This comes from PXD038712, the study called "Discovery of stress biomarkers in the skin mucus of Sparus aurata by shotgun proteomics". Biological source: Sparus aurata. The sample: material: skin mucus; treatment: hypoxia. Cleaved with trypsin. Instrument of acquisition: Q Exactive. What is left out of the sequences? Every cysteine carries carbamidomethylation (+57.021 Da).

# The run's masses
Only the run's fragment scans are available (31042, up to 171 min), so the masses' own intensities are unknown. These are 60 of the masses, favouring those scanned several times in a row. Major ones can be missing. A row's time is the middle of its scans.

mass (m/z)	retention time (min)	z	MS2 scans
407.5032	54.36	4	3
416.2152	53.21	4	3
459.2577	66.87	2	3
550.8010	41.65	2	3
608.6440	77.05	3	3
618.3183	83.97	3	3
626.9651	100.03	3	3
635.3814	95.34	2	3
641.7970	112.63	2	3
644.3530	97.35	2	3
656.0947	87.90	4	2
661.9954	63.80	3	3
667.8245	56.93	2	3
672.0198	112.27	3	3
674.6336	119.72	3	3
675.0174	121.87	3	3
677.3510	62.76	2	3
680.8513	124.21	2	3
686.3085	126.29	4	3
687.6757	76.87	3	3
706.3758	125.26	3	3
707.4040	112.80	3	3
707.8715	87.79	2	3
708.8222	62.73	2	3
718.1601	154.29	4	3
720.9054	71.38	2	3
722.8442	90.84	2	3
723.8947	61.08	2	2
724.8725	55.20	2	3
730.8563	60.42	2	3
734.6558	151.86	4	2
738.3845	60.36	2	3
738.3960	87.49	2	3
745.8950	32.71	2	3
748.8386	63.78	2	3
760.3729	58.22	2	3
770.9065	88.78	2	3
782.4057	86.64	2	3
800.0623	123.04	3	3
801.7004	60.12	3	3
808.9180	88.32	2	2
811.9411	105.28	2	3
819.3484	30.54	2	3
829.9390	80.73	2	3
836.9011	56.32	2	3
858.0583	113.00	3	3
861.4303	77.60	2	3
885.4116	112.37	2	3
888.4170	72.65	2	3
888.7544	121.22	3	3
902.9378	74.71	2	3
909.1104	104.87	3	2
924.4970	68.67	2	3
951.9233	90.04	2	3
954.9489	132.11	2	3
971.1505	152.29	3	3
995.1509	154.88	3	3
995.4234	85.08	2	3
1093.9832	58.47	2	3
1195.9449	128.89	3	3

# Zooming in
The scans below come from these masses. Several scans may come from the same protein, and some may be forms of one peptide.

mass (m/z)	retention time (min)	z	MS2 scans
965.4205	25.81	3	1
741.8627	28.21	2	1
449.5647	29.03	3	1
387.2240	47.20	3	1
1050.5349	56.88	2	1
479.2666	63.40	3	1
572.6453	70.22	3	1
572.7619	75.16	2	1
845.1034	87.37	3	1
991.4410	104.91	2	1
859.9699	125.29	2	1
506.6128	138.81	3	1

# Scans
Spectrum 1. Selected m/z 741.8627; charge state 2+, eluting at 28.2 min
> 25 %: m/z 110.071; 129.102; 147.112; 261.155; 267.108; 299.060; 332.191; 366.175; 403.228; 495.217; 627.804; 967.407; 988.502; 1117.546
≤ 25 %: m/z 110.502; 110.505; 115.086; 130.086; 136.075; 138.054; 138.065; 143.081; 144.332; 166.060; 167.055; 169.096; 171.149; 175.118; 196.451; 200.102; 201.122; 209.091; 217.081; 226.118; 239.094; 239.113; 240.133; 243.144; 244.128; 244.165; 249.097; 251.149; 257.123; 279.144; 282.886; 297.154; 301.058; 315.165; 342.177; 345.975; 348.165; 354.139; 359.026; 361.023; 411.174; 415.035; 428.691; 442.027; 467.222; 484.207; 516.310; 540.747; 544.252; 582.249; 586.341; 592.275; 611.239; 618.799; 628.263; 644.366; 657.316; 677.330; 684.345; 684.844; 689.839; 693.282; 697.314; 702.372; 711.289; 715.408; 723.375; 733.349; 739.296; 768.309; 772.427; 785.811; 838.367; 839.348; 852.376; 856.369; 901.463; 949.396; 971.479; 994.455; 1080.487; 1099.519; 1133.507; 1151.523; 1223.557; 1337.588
Peak annotations: no ion series assigned
First choice: no reliable match

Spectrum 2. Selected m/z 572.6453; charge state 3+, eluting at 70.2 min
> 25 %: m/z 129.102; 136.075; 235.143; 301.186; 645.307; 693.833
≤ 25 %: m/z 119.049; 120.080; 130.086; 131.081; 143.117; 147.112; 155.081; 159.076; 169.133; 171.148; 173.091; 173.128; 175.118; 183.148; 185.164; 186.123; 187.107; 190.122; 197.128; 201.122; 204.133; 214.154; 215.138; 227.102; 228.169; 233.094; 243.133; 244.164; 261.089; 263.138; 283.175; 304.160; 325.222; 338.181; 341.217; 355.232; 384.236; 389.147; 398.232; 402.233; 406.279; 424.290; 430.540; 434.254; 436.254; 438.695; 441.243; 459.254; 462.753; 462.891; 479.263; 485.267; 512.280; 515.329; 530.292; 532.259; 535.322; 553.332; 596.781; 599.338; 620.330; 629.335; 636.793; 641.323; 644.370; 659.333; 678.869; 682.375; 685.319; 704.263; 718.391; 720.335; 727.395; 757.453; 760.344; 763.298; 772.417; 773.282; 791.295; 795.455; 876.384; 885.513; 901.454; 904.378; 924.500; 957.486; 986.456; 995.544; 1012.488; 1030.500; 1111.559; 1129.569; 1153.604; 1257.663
Peak annotations: imm. Y at 136.075, a2 at 235.143, y3 at 301.186, y1-H2O at 129.102, internal VP-CO at 169.133, y14 2+ at 727.395, b11 2+ at 629.335, y6 at 530.292, internal VP at 197.128, y11 at 1129.569, b2 at 263.138, y10 at 1030.500, y1 at 147.112, y7 at 659.333, y2 at 204.133, internal VPVK at 424.290, internal PVK at 325.222, b4 at 459.254, internal PVKVEE at 682.375, y1-NH3 at 130.086, b11 at 1257.663, y8 at 772.417, y3-H2O at 283.175, b4-H2O at 441.243, internal VK at 228.169, y7-H2O at 641.323, internal EL at 243.133, internal EL-CO at 215.138, y2-NH3 at 187.107, y9 at 901.454, internal PVKVE at 553.332, y4 at 402.233, b11-H2O 2+ at 620.330, y10-H2O at 1012.488, y6-H2O at 512.280, y13 2+ at 678.869, y14-H2O 2+ at 718.391, y14 3+ at 485.267, y11-H2O at 1111.559, internal GT-CO at 131.081, internal PG at 155.081, y2-H2O at 186.123, internal GT at 159.076
First choice: YVPVKVEELEAGTPGK, probability 0.99
Likely interfering peptide: MGERDDSLPPEFRPTEEER (4+), giving y1 at 175.118, y2 at 304.160, b6 at 704.263, y6 at 760.344, b7 at 791.295, b8 at 904.378

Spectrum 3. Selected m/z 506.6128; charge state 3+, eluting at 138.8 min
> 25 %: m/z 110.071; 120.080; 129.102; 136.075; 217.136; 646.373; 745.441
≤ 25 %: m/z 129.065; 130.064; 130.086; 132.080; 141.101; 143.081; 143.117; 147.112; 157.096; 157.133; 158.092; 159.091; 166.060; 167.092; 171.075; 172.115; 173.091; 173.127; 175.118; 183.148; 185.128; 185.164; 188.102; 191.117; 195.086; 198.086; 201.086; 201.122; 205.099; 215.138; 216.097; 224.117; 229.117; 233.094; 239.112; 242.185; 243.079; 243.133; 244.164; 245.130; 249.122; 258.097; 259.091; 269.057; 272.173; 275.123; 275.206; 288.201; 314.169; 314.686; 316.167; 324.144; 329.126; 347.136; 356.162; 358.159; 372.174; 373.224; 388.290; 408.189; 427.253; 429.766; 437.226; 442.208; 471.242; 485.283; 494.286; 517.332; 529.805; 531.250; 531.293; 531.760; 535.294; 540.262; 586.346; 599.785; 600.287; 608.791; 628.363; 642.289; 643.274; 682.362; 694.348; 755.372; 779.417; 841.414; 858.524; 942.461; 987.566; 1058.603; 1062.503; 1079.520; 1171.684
Peak annotations: y1-H2O at 129.102, y5 at 646.373, y6 at 745.441, a2 at 188.102, y7 at 858.524, y1 at 147.112, y9 at 1058.603, b2 at 216.097, y9 2+ at 529.805, y8 at 987.566, y1-NH3 at 130.086, y2 at 275.206, internal LAE at 314.169, y3 at 388.290, y10 2+ at 586.346, y4 at 517.332, y5-H2O at 628.363, b6-H2O at 642.289, y7 2+ at 429.766, y8-H2O 2+ at 485.283, b3-H2O at 329.126, internal VEE at 358.159, b6-NH3 at 643.274, y5-H2O 2+ at 314.686, b2-H2O at 198.086, y6 2+ at 373.224, b7-H2O at 755.372, internal ELVE at 471.242, internal MLA at 316.167, y10 at 1171.684, internal LAEL at 427.253, b3 at 347.136, y8 2+ at 494.286, internal EEL at 372.174, b4-H2O at 442.208
First choice: NTMLAELVEELKK, probability 0.99

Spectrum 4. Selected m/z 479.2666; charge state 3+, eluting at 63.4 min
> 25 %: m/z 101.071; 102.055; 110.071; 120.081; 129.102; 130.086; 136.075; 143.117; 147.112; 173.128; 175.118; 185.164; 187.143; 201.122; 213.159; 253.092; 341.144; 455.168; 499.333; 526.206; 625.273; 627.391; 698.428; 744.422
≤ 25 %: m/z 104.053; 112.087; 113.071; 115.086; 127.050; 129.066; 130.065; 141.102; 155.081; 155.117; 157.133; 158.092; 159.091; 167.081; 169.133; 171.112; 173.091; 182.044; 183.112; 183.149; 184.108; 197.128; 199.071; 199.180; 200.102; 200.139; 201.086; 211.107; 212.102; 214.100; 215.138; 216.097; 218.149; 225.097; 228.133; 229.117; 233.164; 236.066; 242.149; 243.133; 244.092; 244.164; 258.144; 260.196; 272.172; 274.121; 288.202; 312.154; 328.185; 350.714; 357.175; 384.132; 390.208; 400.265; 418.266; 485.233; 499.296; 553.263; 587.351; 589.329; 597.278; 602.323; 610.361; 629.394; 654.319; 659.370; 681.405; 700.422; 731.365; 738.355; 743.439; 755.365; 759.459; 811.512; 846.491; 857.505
Peak annotations: y1-H2O at 129.102, y1 at 147.112, b5 at 526.206, y6 at 698.428, b6 at 625.273, imm. H at 110.071, y1-NH3 at 130.086, y5 at 627.391, b2 at 253.092, imm. Q at 101.071, y4 at 499.333, b4 at 455.168, b3 at 384.132, y7 at 811.512, y2 at 244.164, b7 at 738.355, imm. M at 104.053, y5-NH3 at 610.361, a2 at 225.097, y3 at 400.265, a6 at 597.278, internal AAV at 242.149, y6-NH3 at 681.405, imm. R-NH3 at 112.087, b2 2+ at 127.050, internal MAA at 274.121
First choice: DHMAAVLAQVRPK, probability 0.99
Likely interfering peptide: VLDLQQIK (2+), giving b2 at 213.159, y2 at 260.196, b3 at 328.185, y5 at 629.394, y6 at 744.422, y7 at 857.505

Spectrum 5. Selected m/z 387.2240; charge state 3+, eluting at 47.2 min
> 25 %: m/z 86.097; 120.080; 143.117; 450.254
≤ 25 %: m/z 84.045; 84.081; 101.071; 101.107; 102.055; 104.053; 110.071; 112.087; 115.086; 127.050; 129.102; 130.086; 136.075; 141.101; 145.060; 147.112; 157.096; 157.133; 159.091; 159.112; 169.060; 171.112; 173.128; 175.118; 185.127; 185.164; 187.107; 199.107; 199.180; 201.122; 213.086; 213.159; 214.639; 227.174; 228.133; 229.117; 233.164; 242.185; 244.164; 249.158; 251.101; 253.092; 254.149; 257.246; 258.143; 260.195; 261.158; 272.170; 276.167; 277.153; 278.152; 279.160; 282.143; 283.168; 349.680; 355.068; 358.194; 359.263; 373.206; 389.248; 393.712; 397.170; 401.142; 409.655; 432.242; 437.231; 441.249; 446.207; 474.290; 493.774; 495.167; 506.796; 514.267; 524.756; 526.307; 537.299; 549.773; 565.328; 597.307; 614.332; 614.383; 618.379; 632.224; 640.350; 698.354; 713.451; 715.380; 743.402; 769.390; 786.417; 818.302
Peak annotations: imm. L/I at 86.097, y8 2+ at 450.254, imm. F at 120.080, a2 at 233.164, y7 2+ at 393.712, y9 2+ at 506.796, y1 at 175.118, internal LA-CO at 157.133, internal LA at 185.127, y6 2+ at 358.194, y6-NH3 at 698.354, imm. E-H2O at 84.045, y2 at 272.170, internal IL-CO at 199.180, imm. E at 102.055, y7-NH3 at 769.390, y5-NH3 at 597.307, b2 at 261.158, imm. R-NH3 at 112.087, y6 at 715.380, y4 2+ at 279.160, y3 2+ at 214.639, y7 at 786.417, y8-H2O 2+ at 441.249, internal IL at 227.174, y5 at 614.332, y6-NH3 2+ at 349.680
First choice: FILATGERPR, probability 0.99

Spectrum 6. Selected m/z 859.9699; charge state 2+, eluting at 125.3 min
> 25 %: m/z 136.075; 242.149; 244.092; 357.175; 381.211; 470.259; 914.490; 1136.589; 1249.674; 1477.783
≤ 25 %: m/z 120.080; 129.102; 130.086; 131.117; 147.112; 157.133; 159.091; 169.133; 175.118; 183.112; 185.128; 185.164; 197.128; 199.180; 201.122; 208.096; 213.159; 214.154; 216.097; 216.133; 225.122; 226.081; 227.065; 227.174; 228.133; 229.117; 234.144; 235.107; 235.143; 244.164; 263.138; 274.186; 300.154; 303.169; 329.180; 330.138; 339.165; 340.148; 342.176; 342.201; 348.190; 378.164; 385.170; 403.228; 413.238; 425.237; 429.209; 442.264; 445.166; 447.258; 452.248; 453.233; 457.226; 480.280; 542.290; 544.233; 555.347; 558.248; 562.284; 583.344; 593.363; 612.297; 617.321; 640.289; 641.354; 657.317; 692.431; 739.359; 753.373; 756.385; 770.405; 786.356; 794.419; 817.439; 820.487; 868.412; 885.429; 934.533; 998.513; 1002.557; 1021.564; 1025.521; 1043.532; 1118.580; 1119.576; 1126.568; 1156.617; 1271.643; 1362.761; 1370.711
Peak annotations: b3 at 357.175, y10 at 1136.589, y3 at 381.211, b2 at 242.149, internal QD at 244.092, y11 at 1249.674, y13 at 1477.783, b4 at 470.259, y4 at 480.280, y2 at 234.144, y5 at 593.363, a4 at 442.264, y9 at 1021.564, y1-H2O at 129.102, y1 at 147.112, b2-NH3 at 225.122, internal DL at 229.117, internal DLI at 342.201, imm. F at 120.080, y6 at 692.431, internal DL-CO at 201.122, y12 at 1362.761, b3-NH3 at 340.148, internal DSNQ at 445.166, y1-NH3 at 130.086, y8 at 934.533, internal LI at 227.174, internal LI-CO at 199.180, internal QV at 228.133, b4-NH3 at 453.233, y7 at 820.487, y2-H2O at 216.133, a2 at 214.154, y10-H2O isotope at 1119.576, y10-H2O at 1118.580, a5 at 555.347, internal SNQV at 429.209, b5 at 583.344, internal VL at 213.159, internal DLID at 457.226, a3 at 329.180, internal NQV at 342.176, internal SNQ at 330.138, y14-H2O 2+ at 794.419, internal QD-CO at 216.097, b4-H2O at 452.248, internal VL-CO at 185.164, b3-H2O at 339.165, internal FS at 235.107, b10 at 1126.568, internal LVFS at 447.258
First choice: IQDLIDSNQVLVFSK, probability 0.99

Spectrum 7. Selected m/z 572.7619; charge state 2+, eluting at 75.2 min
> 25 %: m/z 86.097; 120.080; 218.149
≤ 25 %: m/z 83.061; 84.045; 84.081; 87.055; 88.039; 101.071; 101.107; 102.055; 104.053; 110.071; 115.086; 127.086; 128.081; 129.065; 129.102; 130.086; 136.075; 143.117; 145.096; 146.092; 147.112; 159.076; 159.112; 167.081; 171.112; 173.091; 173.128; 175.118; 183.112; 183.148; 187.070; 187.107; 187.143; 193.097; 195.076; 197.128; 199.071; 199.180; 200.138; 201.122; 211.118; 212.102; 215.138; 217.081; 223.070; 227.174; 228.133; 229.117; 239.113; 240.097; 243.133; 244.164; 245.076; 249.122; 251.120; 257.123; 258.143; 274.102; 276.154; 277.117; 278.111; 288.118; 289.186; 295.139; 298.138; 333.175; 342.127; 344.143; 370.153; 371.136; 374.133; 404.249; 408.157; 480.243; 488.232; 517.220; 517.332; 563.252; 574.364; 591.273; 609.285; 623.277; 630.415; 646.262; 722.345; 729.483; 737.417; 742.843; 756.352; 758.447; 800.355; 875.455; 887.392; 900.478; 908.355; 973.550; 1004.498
Peak annotations: no ion series assigned
First choice: unknown

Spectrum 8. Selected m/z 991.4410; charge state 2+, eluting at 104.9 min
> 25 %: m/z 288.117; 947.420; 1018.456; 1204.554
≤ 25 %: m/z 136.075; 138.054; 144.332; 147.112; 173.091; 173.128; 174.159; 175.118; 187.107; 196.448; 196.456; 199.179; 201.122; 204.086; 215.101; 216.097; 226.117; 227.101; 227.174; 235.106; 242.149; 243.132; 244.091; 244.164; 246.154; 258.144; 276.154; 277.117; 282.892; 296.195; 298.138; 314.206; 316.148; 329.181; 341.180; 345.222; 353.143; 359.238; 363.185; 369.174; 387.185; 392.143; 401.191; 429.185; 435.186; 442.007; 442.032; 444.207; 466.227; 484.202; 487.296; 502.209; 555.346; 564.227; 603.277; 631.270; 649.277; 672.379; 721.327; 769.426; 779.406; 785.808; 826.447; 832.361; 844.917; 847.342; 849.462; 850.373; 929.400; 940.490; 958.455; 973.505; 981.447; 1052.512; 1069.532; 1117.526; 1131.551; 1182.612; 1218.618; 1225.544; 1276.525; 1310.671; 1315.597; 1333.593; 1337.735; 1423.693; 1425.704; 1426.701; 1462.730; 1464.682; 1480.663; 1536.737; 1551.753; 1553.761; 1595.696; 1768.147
Peak annotations: y8 at 947.420, y9 at 1018.456, y11 at 1204.554, internal TAD at 288.117, y1 at 175.118, y12 at 1333.593, y10 at 1117.526, y3 at 345.222, a2 at 187.107, y13 at 1480.663, b2 at 215.101, b3-H2O at 298.138, y14 at 1595.696, internal VT at 201.122, b3 at 316.148, internal SVA at 258.144, b4-H2O at 369.174, internal FE at 277.117, y6 at 721.327, internal TA at 173.091, b6 at 649.277, internal VT-CO at 173.128, internal DFE at 392.143, b4 at 387.185, b6-H2O at 631.270, y12-H2O at 1315.597, internal TADF at 435.186, b5 at 502.209, b8-H2O at 847.342, b5-H2O at 484.202, y7 at 850.373, internal PE at 227.101, y7-H2O at 832.361
First choice: DVTADFESVAPECTDAVR, probability 0.99
Likely interfering peptide: ILSLQDQLENGPNAQLAR (2+), giving b2 at 227.174, y2 at 246.154, b3 at 314.206, y3 at 359.238, y4 at 487.296, b5 at 555.346, y6 at 672.379, y7 at 769.426, y8 at 826.447, y9 at 940.490, y10 at 1069.532, y11 at 1182.612, y12 at 1310.671, y13 at 1425.704, y14 at 1553.761

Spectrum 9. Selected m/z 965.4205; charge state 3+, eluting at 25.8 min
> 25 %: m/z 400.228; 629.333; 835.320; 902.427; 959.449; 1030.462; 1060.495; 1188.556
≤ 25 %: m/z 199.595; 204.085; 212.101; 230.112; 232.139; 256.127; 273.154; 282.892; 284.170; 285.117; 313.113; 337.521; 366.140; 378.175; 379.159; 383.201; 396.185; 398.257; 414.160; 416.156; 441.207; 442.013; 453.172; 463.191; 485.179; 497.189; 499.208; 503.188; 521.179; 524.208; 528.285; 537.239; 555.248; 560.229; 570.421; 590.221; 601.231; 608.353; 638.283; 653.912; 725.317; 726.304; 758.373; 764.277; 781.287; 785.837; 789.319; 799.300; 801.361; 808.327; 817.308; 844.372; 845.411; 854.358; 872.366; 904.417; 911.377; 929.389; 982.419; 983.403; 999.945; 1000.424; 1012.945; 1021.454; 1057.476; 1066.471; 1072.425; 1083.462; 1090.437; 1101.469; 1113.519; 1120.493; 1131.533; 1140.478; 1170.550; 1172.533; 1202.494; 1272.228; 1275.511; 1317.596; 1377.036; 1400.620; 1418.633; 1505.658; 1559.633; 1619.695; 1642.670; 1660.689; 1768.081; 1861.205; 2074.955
Peak annotations: y4 at 400.228, y10 at 959.449, y23 2+ at 1030.462, y11 at 1060.495, y13 at 1188.556, y9 at 902.427, y6 at 629.333, b9 at 835.320, b9-H2O at 817.308, y2 at 232.139, y8 at 845.411, y23-H2O 2+ at 1021.454, internal PGTGQ at 441.207, y14 at 1317.596, y12 at 1131.533, y7 at 758.373, y5 at 528.285, b3 at 256.127, y15 at 1418.633, b14 at 1275.511, y4-NH3 at 383.201, y16 at 1505.658, b4 at 416.156, y13-H2O at 1170.550, y24-NH3 2+ at 1057.476, b12 at 1090.437, y15-H2O at 1400.620, b8 at 764.277, b12-H2O at 1072.425, internal TQ at 230.112, internal TQ-H2O at 212.101, b5 at 503.188, b5-H2O at 485.179, y18-H2O 2+ at 801.361, y12-H2O at 1113.519, b18-H2O at 1559.633, b6 at 590.221
First choice: GPTCSSSSAPGTGQGGSTEGATGGSETQPAGR, probability 0.99

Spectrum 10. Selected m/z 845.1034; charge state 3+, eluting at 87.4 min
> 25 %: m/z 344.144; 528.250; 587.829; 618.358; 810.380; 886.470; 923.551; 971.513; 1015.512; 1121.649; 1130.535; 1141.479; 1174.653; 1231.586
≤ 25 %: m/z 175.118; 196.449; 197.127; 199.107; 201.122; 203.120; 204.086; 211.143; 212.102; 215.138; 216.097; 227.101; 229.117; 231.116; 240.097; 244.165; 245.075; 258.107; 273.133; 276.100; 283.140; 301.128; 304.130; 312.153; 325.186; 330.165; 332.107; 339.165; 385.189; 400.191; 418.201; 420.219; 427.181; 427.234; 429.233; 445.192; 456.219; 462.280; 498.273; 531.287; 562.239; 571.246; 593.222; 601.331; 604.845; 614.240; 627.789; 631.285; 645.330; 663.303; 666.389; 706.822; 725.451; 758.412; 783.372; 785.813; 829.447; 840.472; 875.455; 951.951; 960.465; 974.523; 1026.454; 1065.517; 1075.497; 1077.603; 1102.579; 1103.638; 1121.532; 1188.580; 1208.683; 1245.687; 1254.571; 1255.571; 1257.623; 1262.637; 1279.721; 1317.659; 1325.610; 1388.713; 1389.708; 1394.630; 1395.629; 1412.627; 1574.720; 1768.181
Peak annotations: y9 at 923.551, b10 at 1141.479, b4 at 528.250, y11 at 1121.649, b7 at 810.380, y7 at 725.451, y12 at 1208.683, b13 at 1412.627, b3 at 400.191, b12 at 1325.610, y2 at 244.165, b10 2+ at 571.246, b11 isotope at 1255.571, internal PGQTDD at 614.240, y13 at 1279.721, b13-H2O isotope at 1395.629, internal TDD at 332.107, b11 2+ at 627.789, b9 at 1026.454, b11 at 1254.571, b12 2+ at 663.303, internal TDDL at 445.192, b13-H2O at 1394.630, internal QPG at 283.140, b10-H2O 2+ at 562.239, y12 2+ at 604.845, y11-H2O at 1103.638, y9 2+ at 462.280, b8 2+ at 456.219, b13 2+ at 706.822
First choice: RQDQPGQTDDLASPTPTPLASLPK, probability 0.99
Likely interfering peptide: IDDLTDEGALNINER (2+), giving y1 at 175.118, b2 at 229.117, b3 at 344.144, y3 at 418.201, y4 at 531.287, y5 at 645.330, y6 at 758.412, y7 at 829.447, y8 at 886.470, y9 at 1015.512, y10 at 1130.535, y11 at 1231.586, y14 at 1574.720

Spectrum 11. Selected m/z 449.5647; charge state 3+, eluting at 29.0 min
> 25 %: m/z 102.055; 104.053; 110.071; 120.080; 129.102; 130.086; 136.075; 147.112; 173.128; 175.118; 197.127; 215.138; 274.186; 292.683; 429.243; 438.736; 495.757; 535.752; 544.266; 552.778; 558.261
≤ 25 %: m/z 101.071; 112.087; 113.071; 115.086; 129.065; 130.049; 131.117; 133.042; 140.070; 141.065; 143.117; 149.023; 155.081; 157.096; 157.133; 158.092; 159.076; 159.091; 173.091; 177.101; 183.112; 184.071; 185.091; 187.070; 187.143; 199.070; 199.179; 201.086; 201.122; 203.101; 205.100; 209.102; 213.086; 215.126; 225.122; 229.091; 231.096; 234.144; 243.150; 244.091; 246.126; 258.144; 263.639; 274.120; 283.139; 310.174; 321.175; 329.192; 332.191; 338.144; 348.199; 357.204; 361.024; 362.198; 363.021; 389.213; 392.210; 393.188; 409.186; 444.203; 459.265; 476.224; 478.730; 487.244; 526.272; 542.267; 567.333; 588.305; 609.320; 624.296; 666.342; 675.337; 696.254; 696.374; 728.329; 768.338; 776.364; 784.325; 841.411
Peak annotations: y9 2+ at 552.778, a1 at 102.055, a2 at 215.138, imm. Y at 136.075, y1 at 175.118, y5 2+ at 292.683, y9-NH3 2+ at 544.266, y8 2+ at 495.757, y7 2+ at 438.736, y3 at 329.192, y6 2+ at 357.204, b2-H2O at 225.122, y8-NH3 2+ at 487.244, imm. R-NH3 at 112.087, y6-H2O 2+ at 348.199, y5-NH3 at 567.333, y10 2+ at 609.320, y1-NH3 at 158.092, y6-NH3 at 696.374, y4 2+ at 243.150
First choice: ELNNYEVRPGR, probability 0.99

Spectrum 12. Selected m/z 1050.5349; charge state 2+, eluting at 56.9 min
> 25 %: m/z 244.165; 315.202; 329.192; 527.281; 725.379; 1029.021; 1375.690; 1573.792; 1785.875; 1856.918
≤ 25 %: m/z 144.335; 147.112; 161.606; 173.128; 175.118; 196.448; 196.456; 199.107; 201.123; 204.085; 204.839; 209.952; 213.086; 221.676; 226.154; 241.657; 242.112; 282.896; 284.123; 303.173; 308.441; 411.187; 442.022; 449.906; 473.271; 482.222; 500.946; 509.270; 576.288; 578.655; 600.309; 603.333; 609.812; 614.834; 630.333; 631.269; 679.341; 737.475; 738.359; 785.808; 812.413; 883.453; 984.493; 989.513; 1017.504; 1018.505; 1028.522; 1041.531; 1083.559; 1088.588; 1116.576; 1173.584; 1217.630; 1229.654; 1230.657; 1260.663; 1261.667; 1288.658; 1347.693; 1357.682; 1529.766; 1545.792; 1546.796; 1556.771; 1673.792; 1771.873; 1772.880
Peak annotations: y2 at 244.165, y5 at 527.281, b19 at 1785.875, y3 at 315.202, b15 at 1375.690, b17 at 1573.792, y7 at 725.379, b20 at 1856.918, b3 at 329.192, b12 at 1116.576, b14 at 1288.658, a17 isotope at 1546.796, y2-H2O at 226.154, y1 at 147.112, internal PDA at 284.123, prec-H2O 2+ at 1041.531, a15 at 1347.693, y8 at 812.413, b13 at 1217.630, internal PD at 213.086, a17 at 1545.792, y10 at 984.493, internal PTPDA at 482.222, y19 isotope at 1772.880, y9 at 883.453, internal PT at 199.107, y11 at 1083.559, a14 isotope at 1261.667, b15-H2O at 1357.682, a14 at 1260.663, internal VT-CO at 173.128, b11 at 1017.504, internal PTPD at 411.187, a11 at 989.513, b6 at 630.333, b15-H2O 2+ at 679.341, internal VT at 201.123, b17-NH3 at 1556.771, y19 at 1771.873, y5-H2O at 509.270, a12 at 1088.588, b13-H2O 2+ at 600.309
First choice: TARPFGGGSSVVTASPTPDAPK, probability 0.99

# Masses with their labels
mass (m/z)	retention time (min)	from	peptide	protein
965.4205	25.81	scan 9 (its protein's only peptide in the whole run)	GPTCSSSSAPGTGQGGSTEGATGGSETQPAGR	Sushi domain-containing protein (A0A671UKD0) (rests on one peptide)
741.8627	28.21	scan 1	unknown	-
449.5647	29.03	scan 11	ELNNYEVRPGR	RBM47
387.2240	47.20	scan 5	FILATGERPR	TXNRD3
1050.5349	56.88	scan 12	TARPFGGGSSVVTASPTPDAPK	PDLIM5
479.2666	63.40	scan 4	DHMAAVLAQVRPK	EDC4
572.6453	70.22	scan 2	YVPVKVEELEAGTPGK	TXNRD3
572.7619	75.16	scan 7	unknown	-
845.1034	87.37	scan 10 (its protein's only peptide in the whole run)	RQDQPGQTDDLASPTPTPLASLPK	TTC27 (rests on one peptide)
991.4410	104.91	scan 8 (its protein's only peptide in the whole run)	DVTADFESVAPECTDAVR	DPP7 (rests on one peptide)
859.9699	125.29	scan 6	IQDLIDSNQVLVFSK	TXNRD3
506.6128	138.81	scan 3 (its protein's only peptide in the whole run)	NTMLAELVEELKK	Tripartite motif-containing protein 16-like (A0A671TRN1) (rests on one peptide)

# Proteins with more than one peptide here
- Scans 2, 5 and 6: 3 peptides of thioredoxin-disulfide reductase (NADPH) (TXNRD3, A0A671UZH0). These scans cover residues 31-45, 273-282 and 367-382 of its 608 residues.